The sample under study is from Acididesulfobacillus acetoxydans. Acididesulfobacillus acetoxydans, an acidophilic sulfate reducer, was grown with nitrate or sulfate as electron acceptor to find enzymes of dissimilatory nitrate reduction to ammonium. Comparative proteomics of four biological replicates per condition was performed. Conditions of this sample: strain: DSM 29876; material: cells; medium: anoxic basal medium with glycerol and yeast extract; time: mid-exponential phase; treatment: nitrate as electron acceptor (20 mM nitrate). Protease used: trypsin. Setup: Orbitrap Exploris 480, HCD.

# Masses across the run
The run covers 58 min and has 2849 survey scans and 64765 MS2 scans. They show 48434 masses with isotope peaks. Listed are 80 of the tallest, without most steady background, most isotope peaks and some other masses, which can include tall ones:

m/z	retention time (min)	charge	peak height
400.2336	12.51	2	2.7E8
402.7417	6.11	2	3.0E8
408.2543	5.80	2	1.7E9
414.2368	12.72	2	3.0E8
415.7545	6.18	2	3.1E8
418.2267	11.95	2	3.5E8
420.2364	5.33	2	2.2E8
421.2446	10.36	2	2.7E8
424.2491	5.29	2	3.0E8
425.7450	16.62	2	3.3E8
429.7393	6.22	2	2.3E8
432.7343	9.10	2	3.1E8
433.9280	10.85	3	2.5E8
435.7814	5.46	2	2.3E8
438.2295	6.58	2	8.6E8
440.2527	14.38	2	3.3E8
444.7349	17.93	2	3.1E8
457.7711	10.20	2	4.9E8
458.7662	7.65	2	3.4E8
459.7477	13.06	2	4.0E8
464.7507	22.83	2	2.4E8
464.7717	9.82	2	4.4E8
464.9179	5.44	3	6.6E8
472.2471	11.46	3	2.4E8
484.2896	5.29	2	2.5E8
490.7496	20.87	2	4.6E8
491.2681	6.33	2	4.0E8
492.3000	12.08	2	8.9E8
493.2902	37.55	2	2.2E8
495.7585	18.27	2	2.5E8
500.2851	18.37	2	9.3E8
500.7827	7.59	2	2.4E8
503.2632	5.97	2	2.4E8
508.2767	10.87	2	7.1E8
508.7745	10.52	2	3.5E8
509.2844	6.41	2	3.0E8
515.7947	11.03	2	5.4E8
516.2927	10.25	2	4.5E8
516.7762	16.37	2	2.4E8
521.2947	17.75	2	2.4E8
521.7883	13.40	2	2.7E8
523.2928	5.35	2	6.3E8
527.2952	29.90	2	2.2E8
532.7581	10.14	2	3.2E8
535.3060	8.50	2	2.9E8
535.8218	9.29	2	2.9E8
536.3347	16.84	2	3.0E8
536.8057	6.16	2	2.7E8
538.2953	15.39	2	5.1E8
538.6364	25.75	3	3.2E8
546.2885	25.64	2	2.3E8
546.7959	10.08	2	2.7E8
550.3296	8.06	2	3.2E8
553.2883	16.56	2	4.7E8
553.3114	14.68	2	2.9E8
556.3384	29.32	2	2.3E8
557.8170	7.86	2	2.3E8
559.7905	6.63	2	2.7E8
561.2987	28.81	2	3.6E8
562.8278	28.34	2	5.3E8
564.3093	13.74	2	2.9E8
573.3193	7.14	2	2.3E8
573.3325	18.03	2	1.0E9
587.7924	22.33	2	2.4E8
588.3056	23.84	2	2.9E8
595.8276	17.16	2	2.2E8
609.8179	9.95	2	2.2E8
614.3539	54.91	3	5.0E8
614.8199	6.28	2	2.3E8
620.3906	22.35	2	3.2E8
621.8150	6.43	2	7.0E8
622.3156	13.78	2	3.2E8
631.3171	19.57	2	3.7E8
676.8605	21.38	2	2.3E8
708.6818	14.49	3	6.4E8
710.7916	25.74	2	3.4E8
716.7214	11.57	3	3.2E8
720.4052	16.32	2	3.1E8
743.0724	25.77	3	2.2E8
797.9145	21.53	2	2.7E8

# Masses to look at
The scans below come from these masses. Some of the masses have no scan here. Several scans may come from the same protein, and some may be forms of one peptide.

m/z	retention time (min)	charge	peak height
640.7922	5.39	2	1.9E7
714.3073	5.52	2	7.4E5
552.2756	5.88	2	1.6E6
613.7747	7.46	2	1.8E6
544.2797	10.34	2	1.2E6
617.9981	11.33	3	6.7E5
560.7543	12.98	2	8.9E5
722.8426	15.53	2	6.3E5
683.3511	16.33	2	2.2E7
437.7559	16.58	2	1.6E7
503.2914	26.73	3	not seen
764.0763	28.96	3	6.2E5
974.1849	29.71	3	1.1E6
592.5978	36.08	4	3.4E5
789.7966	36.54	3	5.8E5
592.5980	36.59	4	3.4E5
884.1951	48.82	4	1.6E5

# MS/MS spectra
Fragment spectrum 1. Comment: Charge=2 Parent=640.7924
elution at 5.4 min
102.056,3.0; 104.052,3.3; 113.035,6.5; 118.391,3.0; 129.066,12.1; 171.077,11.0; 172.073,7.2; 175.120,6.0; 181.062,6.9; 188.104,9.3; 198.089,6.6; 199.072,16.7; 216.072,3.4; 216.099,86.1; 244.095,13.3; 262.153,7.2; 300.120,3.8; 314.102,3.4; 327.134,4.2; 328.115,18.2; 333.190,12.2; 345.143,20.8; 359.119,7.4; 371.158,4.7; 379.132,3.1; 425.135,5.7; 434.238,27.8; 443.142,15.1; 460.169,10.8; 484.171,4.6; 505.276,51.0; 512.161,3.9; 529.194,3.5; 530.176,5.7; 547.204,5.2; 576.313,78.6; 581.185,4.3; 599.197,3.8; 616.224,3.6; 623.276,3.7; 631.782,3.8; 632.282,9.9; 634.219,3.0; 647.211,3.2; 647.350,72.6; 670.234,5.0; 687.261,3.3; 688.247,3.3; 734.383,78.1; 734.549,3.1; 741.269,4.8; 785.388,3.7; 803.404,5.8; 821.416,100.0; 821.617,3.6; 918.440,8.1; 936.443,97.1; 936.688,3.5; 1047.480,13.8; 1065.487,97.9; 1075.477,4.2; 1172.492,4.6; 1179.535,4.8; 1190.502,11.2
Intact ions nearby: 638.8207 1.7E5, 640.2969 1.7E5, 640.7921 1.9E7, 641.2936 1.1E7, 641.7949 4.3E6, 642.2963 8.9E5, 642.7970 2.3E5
Top hit: TNEDSSAAATASR (prob. 0.99)
From: 2,3-bisphosphoglycerate-independent phosphoglycerate mutase (gpmI, A0A8S0X310)
Ions assigned:
* 102.056 = imm(E)
* 175.120 = y1
* 188.104 = a2
* 198.089 = b2-H2O
* 199.072 = b2-NH3
* 216.099 = b2
* 244.095 = internal NE
* 262.153 = y2
* 327.134 = b3-H2O
* 328.115 = b3-NH3
* 333.190 = y3
* 345.143 = b3
* 359.119 = internal NED
* 434.238 = y4
* 443.142 = b4-NH3
* 460.169 = b4
* 505.276 = y5
* 529.194 = b5-H2O
* 530.176 = b5-NH3
* 547.204 = b5
* 576.313 = y6
* 616.224 = b6-H2O
* 631.782 = p-H2O++
* 632.282 = p-NH3++
* 647.350 = y7
* 687.261 = b7-H2O
* 688.247 = b7-NH3
* 734.383 = y8
* 803.404 = y9-H2O
* 821.416 = y9
* 918.440 = y10-H2O
* 936.443 = y10
* 1047.480 = y11-H2O
* 1065.487 = y11
* 1179.535 = y12

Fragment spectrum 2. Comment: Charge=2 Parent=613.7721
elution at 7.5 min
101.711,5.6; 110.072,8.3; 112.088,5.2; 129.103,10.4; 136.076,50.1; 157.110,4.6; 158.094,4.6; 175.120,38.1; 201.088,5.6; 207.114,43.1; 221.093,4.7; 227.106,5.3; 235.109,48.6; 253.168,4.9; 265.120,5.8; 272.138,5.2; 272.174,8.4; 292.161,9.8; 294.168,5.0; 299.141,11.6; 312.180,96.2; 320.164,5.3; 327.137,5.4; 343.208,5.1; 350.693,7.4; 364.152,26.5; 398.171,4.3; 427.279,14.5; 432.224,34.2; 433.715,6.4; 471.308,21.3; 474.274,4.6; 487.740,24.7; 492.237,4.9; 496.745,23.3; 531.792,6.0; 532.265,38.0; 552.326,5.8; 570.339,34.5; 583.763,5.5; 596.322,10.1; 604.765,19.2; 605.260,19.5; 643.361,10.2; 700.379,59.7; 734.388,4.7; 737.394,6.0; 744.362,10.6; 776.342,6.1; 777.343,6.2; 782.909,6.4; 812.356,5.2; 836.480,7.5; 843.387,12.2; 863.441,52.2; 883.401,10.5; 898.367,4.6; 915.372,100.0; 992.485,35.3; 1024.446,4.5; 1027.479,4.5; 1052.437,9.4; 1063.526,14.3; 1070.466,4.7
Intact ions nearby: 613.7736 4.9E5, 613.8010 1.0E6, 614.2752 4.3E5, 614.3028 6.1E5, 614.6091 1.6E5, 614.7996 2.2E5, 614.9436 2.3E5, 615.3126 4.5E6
Top hit: YYAMDRDHR (prob. 0.90)
From: 2,3-bisphosphoglycerate-independent phosphoglycerate mutase (gpmI, A0A8S0X310)
Ions assigned:
* 110.072 = imm(H)
* 112.088 = imm(R-NH3)
* 136.076 = imm(Y)
* 157.110 = y1-H2O
* 158.094 = y1-NH3
* 175.120 = y1
* 292.161 = y4++
* 294.168 = y2-H2O
* 299.141 = a2
* 312.180 = y2
* 327.137 = b2
* 398.171 = b3
* 604.765 = p-H2O++
* 605.260 = p-NH3++
* 812.356 = y6-NH3
* 883.401 = y7-NH3
* 915.372 = b7
* 1052.437 = b8

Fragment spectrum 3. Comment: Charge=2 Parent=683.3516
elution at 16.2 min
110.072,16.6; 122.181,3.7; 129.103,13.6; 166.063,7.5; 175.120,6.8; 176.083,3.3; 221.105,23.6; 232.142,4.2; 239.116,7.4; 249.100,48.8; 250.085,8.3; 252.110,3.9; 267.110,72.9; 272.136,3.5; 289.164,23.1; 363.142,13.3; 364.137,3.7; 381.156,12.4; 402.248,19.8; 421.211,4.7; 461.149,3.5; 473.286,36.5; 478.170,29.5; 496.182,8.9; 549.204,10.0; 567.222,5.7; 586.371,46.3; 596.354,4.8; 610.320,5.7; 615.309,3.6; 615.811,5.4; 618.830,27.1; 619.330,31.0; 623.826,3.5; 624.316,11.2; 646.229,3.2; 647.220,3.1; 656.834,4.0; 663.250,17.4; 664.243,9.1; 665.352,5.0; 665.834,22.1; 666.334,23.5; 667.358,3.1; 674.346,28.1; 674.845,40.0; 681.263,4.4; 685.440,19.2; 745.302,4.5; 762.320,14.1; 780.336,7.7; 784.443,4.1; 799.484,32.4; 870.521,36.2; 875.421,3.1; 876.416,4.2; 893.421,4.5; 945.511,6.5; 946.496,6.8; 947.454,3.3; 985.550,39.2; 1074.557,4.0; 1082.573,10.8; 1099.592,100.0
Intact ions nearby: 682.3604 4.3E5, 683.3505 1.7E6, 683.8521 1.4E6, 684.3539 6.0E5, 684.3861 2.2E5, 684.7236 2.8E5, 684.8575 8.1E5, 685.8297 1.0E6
Top hit: EHNDANVLALGGR (prob. 0.99)
From: Galactose-6-phosphate isomerase/Ribose-5-phosphate isomerase (DEACI_0368, A0A8S0WVN3)
Ions assigned:
* 110.072 = imm(H)
* 175.120 = y1
* 232.142 = y2
* 239.116 = a2
* 249.100 = b2-H2O
* 252.110 = internal HN
* 267.110 = b2
* 272.136 = y3-NH3
* 289.164 = y3
* 363.142 = b3-H2O
* 381.156 = b3
* 402.248 = y4
* 473.286 = y5
* 478.170 = b4-H2O
* 496.182 = b4
* 549.204 = b5-H2O
* 567.222 = b5
* 586.371 = y6
* 610.320 = y12-NH3++
* 618.830 = y12++
* 619.330 = y12++ 13C
* 663.250 = b6-H2O
* 664.243 = b6-NH3
* 674.346 = p-H2O++
* 674.845 = p-H2O++ 13C
* 681.263 = b6
* 685.440 = y7
* 762.320 = b7-H2O
* 780.336 = b7
* 799.484 = y8
* 870.521 = y9
* 893.421 = b8
* 985.550 = y10
* 1082.573 = y11-NH3
* 1099.592 = y11

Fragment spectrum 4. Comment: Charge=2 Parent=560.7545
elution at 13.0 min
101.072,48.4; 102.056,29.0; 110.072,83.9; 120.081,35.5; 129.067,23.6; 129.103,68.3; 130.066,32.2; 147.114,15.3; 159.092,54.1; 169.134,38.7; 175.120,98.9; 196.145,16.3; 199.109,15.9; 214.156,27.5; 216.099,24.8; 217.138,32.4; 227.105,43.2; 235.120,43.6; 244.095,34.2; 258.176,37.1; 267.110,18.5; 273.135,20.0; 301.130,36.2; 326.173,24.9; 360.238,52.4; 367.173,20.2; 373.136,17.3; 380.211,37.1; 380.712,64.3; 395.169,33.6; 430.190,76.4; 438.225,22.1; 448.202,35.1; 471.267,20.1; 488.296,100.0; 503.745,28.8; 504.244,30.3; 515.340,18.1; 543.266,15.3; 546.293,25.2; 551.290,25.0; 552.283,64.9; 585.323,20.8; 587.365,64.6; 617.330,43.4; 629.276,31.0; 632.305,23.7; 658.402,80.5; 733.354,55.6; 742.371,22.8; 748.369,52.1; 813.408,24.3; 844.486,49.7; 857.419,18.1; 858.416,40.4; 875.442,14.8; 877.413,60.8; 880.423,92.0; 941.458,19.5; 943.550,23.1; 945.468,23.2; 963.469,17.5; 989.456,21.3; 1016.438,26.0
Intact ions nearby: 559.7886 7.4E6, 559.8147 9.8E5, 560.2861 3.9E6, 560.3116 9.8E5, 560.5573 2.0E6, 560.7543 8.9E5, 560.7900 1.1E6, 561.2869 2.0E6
Top hit: NEEMAEEIR (prob. 0.90)
From: Hydrogenase accessory protein HypB (DEACI_1592, A0A8S0XXC8)
Ions assigned:
* 102.056 = imm(E)
* 175.120 = y1
* 216.099 = a2
* 244.095 = b2
* 373.136 = b3
* 546.293 = y4
* 617.330 = y5
* 748.369 = y6
* 877.413 = y7
Likely co-fragmented peptide: GAEHPHLAQKPEVWAVQGKR (4+), giving b2 129.067, y3 360.238, b4 395.169, y4 488.296, y5 587.365, y6 658.402, b7 742.371, b8 813.408, y7 844.486, b9 941.458, y8 943.550

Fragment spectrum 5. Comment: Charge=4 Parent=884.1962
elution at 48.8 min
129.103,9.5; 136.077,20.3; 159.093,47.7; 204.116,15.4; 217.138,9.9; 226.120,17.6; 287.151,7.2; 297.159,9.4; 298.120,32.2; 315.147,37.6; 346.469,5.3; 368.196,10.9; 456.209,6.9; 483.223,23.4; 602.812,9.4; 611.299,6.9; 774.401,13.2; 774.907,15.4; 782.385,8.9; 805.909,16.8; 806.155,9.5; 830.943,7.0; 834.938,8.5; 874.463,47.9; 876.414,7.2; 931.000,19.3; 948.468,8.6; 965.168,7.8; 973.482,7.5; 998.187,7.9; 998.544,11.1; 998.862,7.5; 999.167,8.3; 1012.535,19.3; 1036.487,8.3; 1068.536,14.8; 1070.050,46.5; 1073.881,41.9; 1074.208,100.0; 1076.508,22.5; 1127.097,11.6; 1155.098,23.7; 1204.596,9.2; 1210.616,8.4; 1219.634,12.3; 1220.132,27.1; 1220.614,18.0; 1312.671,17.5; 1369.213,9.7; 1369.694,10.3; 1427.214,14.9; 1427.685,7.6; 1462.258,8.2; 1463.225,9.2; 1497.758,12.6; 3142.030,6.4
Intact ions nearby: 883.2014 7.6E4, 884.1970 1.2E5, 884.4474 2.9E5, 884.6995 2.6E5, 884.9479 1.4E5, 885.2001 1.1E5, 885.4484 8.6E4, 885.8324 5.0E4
Top hit: WQPQAADLGEEGIDYLSLMLVKGAKEEENSGR (prob. 0.99)
From: Precorrin-2 C(20)-methyltransferase domain protein (DEACI_2574, A0A8S0VXH3)
Ions assigned:
* 136.077 = imm(Y)
* 159.093 = imm(W)
* 226.120 = internal QP
* 287.151 = a2
* 297.159 = internal PQA
* 298.120 = b2-NH3
* 315.147 = b2
* 368.196 = internal PQAA
* 483.223 = internal PQAAD
* 602.812 = y11++
* 611.299 = b5
* 774.401 = y14++
* 774.907 = y14++ 13C
* 830.943 = y15++
* 874.463 = y16++
* 931.000 = y17++
* 948.468 = b26+++
* 1012.535 = y18++
* 1070.050 = y19++
* 1073.881 = y30+++
* 1074.208 = y30+++ 13C
* 1076.508 = y10
* 1155.098 = y21++
* 1204.596 = y11
* 1210.616 = y22-H2O++
* 1219.634 = y22++
* 1220.132 = y22++ 13C
* 1220.614 = b22-H2O++
* 1312.671 = y24++
* 1369.213 = y25++
* 1462.258 = y27++
* 1497.758 = y28++

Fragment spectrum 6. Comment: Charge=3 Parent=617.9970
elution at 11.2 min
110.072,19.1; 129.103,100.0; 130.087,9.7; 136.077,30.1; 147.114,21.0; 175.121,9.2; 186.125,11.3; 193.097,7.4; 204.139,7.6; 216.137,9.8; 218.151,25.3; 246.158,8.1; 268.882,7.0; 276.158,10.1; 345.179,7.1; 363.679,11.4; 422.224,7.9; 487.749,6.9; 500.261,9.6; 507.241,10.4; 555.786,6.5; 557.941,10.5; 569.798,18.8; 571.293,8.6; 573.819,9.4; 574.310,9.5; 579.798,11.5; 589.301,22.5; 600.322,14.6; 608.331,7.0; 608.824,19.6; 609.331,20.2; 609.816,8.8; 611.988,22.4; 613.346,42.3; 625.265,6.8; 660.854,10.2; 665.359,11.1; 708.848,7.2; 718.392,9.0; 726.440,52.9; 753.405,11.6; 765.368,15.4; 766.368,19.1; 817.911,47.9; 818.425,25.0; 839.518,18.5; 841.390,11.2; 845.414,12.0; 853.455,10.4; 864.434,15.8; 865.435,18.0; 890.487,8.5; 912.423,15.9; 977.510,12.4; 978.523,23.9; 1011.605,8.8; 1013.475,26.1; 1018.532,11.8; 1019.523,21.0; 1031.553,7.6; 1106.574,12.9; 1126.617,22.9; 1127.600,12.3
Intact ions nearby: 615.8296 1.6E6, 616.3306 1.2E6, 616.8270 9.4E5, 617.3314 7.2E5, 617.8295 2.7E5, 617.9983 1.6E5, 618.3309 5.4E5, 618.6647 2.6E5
Top hit: RQGGTLLITADHGNAEAK (prob. 0.99)
From: 2,3-bisphosphoglycerate-independent phosphoglycerate mutase (gpmI, A0A8S0X310)
Ions assigned:
* 110.072 = imm(H)
* 129.103 = y1-H2O
* 130.087 = y1-NH3
* 147.114 = y1
* 218.151 = y2
* 363.679 = y7++
* 500.261 = b5
* 507.241 = y10++
* 571.293 = y6-H2O
* 589.301 = y6
* 611.988 = p-H2O+++
* 613.346 = b6
* 660.854 = b13++
* 718.392 = y14-H2O++
* 726.440 = b7
* 753.405 = b15++
* 817.911 = b16++
* 839.518 = b8
* 841.390 = y8
* 853.455 = b17++
* 912.423 = y9
* 1011.605 = b10
* 1013.475 = y10
* 1126.617 = b11

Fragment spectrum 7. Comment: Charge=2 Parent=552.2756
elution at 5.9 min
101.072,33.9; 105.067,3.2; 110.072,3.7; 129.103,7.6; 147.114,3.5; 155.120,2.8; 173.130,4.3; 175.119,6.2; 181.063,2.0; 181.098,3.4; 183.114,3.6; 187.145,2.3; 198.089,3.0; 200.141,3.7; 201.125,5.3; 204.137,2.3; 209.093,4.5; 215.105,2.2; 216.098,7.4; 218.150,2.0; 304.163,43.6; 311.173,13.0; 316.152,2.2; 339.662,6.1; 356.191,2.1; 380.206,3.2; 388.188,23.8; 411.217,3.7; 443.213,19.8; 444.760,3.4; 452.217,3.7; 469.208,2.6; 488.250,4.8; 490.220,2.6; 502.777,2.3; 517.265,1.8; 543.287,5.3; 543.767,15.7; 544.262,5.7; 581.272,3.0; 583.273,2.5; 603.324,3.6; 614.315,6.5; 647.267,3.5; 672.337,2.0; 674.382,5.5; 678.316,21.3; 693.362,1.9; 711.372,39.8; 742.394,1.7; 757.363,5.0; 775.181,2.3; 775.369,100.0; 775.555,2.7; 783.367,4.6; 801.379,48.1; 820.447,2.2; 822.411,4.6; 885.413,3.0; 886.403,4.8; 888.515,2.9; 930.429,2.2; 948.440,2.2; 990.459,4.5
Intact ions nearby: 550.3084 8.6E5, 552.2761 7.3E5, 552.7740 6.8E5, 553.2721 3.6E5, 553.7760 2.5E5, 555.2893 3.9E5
Top hit: ISQPPEM(+15.99)TGK (prob. 0.99)
From: 2,3-bisphosphoglycerate-independent phosphoglycerate mutase (gpmI, A0A8S0X310)
Ions assigned:
* 101.072 = imm(Q)
* 129.103 = y1-H2O
* 147.114 = y1
* 173.130 = a2
* 183.114 = b2-H2O
* 198.089 = internal SQ-H2O
* 201.125 = b2
* 204.137 = y2
* 216.098 = internal SQ
* 311.173 = b3-H2O
* 339.662 = y6++
* 356.191 = y7-CH4SO++
* 388.188 = y7++
* 443.213 = y8-H2O++
* 452.217 = y4
* 517.265 = y5-CH4SO
* 543.767 = p-NH3++
* 614.315 = y6-CH4SO
* 678.316 = y6
* 711.372 = y7-CH4SO
* 757.363 = y7-H2O
* 775.369 = y7
* 885.413 = y8-H2O
* 886.403 = y8-NH3
* 990.459 = y9

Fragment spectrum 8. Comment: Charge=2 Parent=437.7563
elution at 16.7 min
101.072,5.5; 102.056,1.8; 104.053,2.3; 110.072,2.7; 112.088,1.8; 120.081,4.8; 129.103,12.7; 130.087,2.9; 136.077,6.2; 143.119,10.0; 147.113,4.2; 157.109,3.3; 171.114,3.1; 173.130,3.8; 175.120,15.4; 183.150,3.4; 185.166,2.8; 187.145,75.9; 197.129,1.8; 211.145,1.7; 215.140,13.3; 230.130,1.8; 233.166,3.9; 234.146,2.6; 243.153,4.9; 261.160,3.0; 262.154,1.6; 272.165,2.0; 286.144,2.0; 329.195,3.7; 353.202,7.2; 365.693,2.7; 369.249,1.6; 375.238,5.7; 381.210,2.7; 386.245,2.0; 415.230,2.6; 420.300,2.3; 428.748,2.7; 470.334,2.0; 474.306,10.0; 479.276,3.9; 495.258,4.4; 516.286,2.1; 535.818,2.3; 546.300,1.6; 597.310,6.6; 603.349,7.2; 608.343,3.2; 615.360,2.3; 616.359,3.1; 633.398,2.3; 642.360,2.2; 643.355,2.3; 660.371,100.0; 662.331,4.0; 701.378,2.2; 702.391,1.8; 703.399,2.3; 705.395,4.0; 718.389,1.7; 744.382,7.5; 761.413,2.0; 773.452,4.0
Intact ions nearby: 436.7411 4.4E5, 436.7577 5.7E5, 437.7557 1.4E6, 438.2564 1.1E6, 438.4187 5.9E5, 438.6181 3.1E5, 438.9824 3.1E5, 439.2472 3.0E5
Top hit: TLGEVLSR (prob. 0.99)
From: 2,3-bisphosphoglycerate-independent phosphoglycerate mutase (gpmI, A0A8S0X310)
Ions assigned:
* 102.056 = imm(E)
* 112.088 = imm(R-NH3)
* 143.119 = internal LG-CO
* 157.109 = y1-H2O
* 171.114 = internal LG
* 175.120 = y1
* 187.145 = a2
* 197.129 = b2-H2O
* 215.140 = b2
* 262.154 = y2
* 272.165 = b3
* 375.238 = y3
* 428.748 = p-H2O++
* 474.306 = y4
* 603.349 = y5
* 642.360 = y6-H2O
* 660.371 = y6
* 773.452 = y7

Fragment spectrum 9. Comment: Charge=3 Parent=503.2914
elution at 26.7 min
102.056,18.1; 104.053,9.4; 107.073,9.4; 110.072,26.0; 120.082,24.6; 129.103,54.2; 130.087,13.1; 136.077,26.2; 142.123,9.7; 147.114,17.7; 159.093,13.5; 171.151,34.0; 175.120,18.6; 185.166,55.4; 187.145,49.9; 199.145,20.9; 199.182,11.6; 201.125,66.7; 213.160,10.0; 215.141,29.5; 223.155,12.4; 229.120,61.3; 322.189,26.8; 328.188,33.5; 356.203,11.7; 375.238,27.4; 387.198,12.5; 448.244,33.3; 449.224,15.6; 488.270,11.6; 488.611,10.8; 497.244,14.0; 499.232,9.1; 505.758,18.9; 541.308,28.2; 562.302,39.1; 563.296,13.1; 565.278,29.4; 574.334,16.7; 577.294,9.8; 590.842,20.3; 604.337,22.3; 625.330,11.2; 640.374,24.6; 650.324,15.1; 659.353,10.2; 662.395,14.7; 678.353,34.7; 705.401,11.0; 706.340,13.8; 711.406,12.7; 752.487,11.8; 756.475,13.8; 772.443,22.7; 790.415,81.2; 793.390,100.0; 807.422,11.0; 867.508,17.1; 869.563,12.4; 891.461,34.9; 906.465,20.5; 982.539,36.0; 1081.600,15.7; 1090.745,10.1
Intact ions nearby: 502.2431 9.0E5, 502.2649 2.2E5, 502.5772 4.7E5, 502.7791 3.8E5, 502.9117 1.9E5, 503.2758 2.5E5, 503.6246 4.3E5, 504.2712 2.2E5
Top hit: VEVVVDDGIAHVKK (prob. 0.99)
From: Polyamine aminopropyltransferase (speE, A0A8S0W6K7)
Ions assigned:
* 102.056 = imm(E)
* 110.072 = imm(H)
* 129.103 = y1-H2O
* 130.087 = y1-NH3
* 147.114 = y1
* 201.125 = a2
* 229.120 = b2
* 322.189 = internal IAH
* 328.188 = b3
* 541.308 = y10++
* 590.842 = y11++
* 640.374 = y12++
* 752.487 = y7
* 867.508 = y8
* 982.539 = y9
* 1081.600 = y10

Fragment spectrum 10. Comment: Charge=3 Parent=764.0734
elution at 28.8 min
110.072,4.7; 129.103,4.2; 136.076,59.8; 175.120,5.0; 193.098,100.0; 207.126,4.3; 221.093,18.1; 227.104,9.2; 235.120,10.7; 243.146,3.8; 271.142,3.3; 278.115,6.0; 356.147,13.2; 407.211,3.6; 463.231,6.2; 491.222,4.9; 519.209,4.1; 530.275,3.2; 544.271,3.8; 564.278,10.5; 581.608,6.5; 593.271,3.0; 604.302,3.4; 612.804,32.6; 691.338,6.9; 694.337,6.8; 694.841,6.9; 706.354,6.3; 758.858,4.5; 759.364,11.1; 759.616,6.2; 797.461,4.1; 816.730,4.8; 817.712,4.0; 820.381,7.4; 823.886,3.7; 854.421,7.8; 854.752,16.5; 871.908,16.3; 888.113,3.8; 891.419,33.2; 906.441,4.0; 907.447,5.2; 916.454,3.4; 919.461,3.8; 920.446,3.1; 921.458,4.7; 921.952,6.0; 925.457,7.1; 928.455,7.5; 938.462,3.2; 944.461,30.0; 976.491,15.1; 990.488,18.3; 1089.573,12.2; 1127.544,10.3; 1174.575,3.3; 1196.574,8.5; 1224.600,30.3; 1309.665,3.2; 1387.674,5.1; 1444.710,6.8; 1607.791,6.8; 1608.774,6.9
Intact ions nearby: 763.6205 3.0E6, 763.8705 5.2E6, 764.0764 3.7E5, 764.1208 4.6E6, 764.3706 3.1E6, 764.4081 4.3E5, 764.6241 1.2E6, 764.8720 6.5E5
Top hit: VIETSKEYLPEISSALSGNPR (prob. 0.60) or SMREHLRFSVAVWHTFTGK via the M+1 peak (prob. 0.15)
Another sequence also explains some of the peaks.
From: Polyamine aminopropyltransferase (speE, A0A8S0W6K7), if the peptide is right
Ions assigned (first sequence):
* 136.076 = imm(Y)
* 175.120 = y1
* 530.275 = b5
Likely co-fragmented peptide: GYGGGVIGRYTDLPEEYPHVAEFHTMR (4+), giving b2 221.093, b3 278.115, b6 491.222, y5 691.338, y6 820.381, y7 891.419, y8 990.488, y9 1127.544, b12 1196.574, y10 1224.600

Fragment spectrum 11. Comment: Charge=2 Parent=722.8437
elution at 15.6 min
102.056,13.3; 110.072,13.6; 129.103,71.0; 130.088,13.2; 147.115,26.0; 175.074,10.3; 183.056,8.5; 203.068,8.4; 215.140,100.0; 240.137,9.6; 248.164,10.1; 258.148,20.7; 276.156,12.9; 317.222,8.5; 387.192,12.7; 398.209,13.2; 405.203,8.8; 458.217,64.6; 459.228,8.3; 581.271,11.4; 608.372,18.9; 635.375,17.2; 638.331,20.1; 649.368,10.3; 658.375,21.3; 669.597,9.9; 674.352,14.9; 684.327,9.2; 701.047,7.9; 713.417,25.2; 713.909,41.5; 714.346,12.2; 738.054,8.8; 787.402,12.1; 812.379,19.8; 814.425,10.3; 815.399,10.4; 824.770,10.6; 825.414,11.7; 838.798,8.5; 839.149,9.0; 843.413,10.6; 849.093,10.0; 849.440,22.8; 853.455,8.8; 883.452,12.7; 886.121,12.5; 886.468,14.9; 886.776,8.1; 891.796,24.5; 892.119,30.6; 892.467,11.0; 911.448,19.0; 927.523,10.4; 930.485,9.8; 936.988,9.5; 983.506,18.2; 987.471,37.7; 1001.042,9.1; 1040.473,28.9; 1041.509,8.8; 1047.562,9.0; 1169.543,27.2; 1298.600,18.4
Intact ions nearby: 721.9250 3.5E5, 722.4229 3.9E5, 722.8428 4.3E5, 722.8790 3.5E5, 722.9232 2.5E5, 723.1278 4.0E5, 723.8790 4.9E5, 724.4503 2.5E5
Top hit: RWDPEQVEEEK (prob. 0.99)
From: Polyamine aminopropyltransferase (speE, A0A8S0W6K7)
Ions assigned:
* 102.056 = imm(E)
* 129.103 = y1-H2O
* 130.088 = y1-NH3
* 147.115 = y1
* 258.148 = y2-H2O
* 276.156 = y2
* 387.192 = y3-H2O
* 405.203 = y3
* 458.217 = b3
* 684.327 = b5
* 714.346 = p-NH3++
* 812.379 = b6
* 883.452 = a7
* 911.448 = b7
* 987.471 = y8
* 1040.473 = b8
* 1169.543 = b9
* 1298.600 = b10

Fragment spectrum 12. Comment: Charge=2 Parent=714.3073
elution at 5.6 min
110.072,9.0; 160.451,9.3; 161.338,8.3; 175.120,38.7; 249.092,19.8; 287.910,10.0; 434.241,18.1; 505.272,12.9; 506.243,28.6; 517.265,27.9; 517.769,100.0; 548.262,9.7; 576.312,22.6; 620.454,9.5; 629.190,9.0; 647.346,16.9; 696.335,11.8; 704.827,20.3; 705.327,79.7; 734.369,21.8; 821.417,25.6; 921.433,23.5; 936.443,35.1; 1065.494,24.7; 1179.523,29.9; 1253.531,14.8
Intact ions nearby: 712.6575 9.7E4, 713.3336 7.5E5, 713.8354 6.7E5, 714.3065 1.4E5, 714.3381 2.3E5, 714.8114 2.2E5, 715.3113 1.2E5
Relative to scan 1, the neutral mass is about 147.03 Da heavier. Shared peaks include scan 1's y5, y6, y7, y8, y9, y10, y11 and y12.
Top hit: M(+15.99)TNEDSSAAATASR (prob. 0.99)
From: 2,3-bisphosphoglycerate-independent phosphoglycerate mutase (gpmI, A0A8S0X310)
Ions assigned:
* 175.120 = y1
* 249.092 = b2
* 434.241 = y4
* 505.272 = y5
* 576.312 = y6
* 647.346 = y7
* 734.369 = y8
* 821.417 = y9
* 936.443 = y10
* 1065.494 = y11
* 1179.523 = y12

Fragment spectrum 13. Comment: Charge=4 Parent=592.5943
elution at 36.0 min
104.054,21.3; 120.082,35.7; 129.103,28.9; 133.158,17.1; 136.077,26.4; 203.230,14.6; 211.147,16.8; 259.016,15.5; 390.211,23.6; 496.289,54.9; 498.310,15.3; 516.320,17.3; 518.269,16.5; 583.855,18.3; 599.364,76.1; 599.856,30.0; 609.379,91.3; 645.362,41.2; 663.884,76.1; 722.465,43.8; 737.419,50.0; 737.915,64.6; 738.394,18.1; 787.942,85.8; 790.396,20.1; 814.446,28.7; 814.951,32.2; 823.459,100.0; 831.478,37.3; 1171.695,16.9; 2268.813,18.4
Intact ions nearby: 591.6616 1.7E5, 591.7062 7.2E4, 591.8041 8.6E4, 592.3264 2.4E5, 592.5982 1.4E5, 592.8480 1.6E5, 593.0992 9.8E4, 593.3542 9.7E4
Top hit: RLPELLATFEQSGRPAVLLTR (prob. 0.90)
From: Precorrin-2 C(20)-methyltransferase domain protein (DEACI_2574, A0A8S0VXH3)
Ions assigned:
* 120.082 = imm(F)
* 211.147 = internal LP
* 496.289 = b4
* 599.364 = y11++
* 609.379 = b5
* 663.884 = y12++
* 722.465 = b6
* 737.419 = y13++
* 737.915 = y13++ 13C
* 787.942 = y14++
* 814.446 = y15-H2O++
* 814.951 = y15-NH3++
* 823.459 = y15++

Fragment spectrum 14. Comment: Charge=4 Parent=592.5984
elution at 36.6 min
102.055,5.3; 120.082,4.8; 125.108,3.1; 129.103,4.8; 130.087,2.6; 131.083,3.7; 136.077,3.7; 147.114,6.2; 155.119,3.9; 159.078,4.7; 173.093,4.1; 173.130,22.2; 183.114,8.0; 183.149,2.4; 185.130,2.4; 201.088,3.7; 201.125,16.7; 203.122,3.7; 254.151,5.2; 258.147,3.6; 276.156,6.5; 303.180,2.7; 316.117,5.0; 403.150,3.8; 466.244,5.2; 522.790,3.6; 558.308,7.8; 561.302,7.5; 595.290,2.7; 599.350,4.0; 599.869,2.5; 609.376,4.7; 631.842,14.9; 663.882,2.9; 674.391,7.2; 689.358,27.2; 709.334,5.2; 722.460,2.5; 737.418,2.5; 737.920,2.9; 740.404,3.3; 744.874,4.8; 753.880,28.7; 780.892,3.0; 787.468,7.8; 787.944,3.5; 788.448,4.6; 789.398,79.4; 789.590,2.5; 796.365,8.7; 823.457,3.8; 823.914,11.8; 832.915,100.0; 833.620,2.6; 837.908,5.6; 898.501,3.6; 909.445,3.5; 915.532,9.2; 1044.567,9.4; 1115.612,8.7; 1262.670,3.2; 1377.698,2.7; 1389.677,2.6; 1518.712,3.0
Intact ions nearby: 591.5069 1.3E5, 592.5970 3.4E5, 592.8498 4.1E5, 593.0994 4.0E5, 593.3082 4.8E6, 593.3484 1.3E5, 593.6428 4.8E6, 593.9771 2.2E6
Same precursor as scan 13. Recurring here: scan 13's b5, b6, y12++, y13++, y14++ and y15++.
Top hit: RLPELLATFEQSGRPAVLLTR (prob. 0.90)
From: Precorrin-2 C(20)-methyltransferase domain protein (DEACI_2574, A0A8S0VXH3)
Ions assigned:
* 102.055 = imm(E)
* 120.082 = imm(F)
* 609.376 = b5
* 663.882 = y12++
* 722.460 = b6
* 737.418 = y13++
* 737.920 = y13++ 13C
* 787.944 = y14++
* 788.448 = y14++ 13C
* 823.457 = y15++
Likely co-fragmented peptide: LSAEDFAEQLLREEK (3+), giving y1 147.114, b2 201.125, y2 276.156, y4 561.302, y5 674.391, y6 787.468, y7 915.532, y9 1115.612

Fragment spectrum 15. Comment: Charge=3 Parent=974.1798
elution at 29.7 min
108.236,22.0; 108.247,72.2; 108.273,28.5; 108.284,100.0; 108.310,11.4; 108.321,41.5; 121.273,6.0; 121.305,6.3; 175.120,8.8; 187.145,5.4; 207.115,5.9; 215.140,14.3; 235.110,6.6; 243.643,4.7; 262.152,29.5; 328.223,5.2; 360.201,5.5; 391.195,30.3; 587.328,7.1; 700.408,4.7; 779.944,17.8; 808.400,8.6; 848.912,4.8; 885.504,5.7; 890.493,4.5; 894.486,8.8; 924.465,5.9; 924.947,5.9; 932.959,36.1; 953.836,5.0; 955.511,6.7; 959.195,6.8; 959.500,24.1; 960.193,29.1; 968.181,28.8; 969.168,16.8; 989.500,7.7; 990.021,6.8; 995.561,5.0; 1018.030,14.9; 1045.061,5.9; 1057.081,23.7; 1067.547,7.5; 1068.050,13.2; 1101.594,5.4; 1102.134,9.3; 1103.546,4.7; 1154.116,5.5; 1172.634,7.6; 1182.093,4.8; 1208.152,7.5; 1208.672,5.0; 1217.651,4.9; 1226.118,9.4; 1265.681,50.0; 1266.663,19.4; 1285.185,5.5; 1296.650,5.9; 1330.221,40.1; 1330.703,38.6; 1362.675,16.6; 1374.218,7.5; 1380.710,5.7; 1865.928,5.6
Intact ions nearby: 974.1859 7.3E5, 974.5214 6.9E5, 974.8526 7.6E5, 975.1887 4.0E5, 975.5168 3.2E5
Top hit: TLLAASGTAVGLPAGQMGNSEVGHLNIGAGR via the M+1 peak (prob. 0.90)
From: 2,3-bisphosphoglycerate-independent phosphoglycerate mutase (gpmI, A0A8S0X310)
Ions assigned:
* 175.120 = y1
* 187.145 = a2
* 215.140 = b2
* 328.223 = b3
* 360.201 = y4
* 587.328 = y6
* 700.408 = y7
* 848.912 = y17++
* 885.504 = b10
* 894.486 = y9
* 932.959 = y19++
* 968.181 = p-NH3+++
* 989.500 = y20++
* 1018.030 = y21++
* 1067.547 = y22++
* 1068.050 = y22++ 13C
* 1182.093 = y25++
* 1296.650 = y28++
* 1362.675 = y14-H2O
* 1380.710 = y14

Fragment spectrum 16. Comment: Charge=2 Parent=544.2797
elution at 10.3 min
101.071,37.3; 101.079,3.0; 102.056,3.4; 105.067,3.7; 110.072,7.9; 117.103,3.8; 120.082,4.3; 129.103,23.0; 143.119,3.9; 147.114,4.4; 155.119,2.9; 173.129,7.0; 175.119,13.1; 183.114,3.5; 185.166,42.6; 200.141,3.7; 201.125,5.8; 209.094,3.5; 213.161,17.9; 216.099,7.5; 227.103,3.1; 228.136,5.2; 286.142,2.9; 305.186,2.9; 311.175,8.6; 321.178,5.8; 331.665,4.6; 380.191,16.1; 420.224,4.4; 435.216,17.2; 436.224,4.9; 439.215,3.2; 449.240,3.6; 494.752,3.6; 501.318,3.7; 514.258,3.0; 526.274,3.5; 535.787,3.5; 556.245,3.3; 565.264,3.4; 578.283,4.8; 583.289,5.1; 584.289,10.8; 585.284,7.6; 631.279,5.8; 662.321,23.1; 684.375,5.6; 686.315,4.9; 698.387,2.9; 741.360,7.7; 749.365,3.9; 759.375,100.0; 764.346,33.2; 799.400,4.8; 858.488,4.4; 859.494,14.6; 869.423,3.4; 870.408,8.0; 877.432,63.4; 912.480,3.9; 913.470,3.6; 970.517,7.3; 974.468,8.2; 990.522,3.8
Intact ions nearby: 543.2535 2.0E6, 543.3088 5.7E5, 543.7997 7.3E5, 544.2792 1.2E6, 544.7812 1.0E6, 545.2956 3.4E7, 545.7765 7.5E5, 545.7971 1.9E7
Compared with scan 7, this peptide measures about 15.99 Da lighter. Recurring here: scan 7's b2 and y1. Moved by the same mass, divided by the ion's charge: scan 7's y4 to 436.224, y6 to 662.321, y6++ to 331.665, y7 to 759.375, y7++ to 380.191.
Top hit: ISQPPEMTGK (prob. 0.99)
From: 2,3-bisphosphoglycerate-independent phosphoglycerate mutase (gpmI, A0A8S0X310)
Ions assigned:
* 101.071 = imm(Q)
* 102.056 = imm(E)
* 129.103 = y1-H2O
* 147.114 = y1
* 173.129 = a2
* 183.114 = b2-H2O
* 201.125 = b2
* 305.186 = y3
* 311.175 = b3-H2O
* 331.665 = y6++
* 380.191 = y7++
* 435.216 = y8-H2O++
* 436.224 = y4
* 556.245 = internal PPEMT
* 565.264 = y5
* 662.321 = y6
* 741.360 = y7-H2O
* 759.375 = y7
* 869.423 = y8-H2O
* 870.408 = y8-NH3
* 974.468 = y9

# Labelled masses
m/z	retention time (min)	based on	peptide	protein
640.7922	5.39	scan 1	TNEDSSAAATASR	gpmI
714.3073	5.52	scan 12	M(+15.99)TNEDSSAAATASR	gpmI
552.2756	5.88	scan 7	ISQPPEM(+15.99)TGK	gpmI
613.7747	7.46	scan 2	YYAMDRDHR	gpmI
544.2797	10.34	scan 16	ISQPPEMTGK	gpmI
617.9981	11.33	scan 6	RQGGTLLITADHGNAEAK	gpmI
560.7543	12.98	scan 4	NEEMAEEIR	Hydrogenase accessory protein HypB (A0A8S0XXC8)
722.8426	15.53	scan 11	RWDPEQVEEEK	speE
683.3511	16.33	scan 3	EHNDANVLALGGR	Galactose-6-phosphate isomerase/Ribose-5-phosphate isomerase (A0A8S0WVN3)
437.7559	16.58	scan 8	TLGEVLSR	gpmI
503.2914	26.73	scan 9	VEVVVDDGIAHVKK	speE
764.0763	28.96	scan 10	VIETSKEYLPEISSALSGNPR (uncertain)	speE, if the peptide is right
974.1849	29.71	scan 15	TLLAASGTAVGLPAGQMGNSEVGHLNIGAGR via the M+1 peak	gpmI
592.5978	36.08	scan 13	RLPELLATFEQSGRPAVLLTR	Precorrin-2 C(20)-methyltransferase domain protein (A0A8S0VXH3)
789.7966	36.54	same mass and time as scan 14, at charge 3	RLPELLATFEQSGRPAVLLTR	Precorrin-2 C(20)-methyltransferase domain protein (A0A8S0VXH3)
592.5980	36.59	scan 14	RLPELLATFEQSGRPAVLLTR	Precorrin-2 C(20)-methyltransferase domain protein (A0A8S0VXH3)
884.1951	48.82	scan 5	WQPQAADLGEEGIDYLSLMLVKGAKEEENSGR	Precorrin-2 C(20)-methyltransferase domain protein (A0A8S0VXH3)

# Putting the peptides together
- Scans 1, 2, 6, 7, 8, 12, 15 and 16: 7 peptides of 2,3-bisphosphoglycerate-independent phosphoglycerate mutase (gpmI, A0A8S0X310). These scans cover residues 1-14, 56-86, 199-207, 327-334, 445-462 and 512-521 of its 525 residues.
- Scans 5, 13 and 14: 2 peptides of Precorrin-2 C(20)-methyltransferase domain protein (DEACI_2574, A0A8S0VXH3). These scans cover residues 179-199 and 209-240 of its 240 residues.
- Scans 9 and 11: 2 peptides of Polyamine aminopropyltransferase (speE, A0A8S0W6K7). These scans cover residues 132-145 and 237-247 of its 276 residues. Scan 10 may belong here too.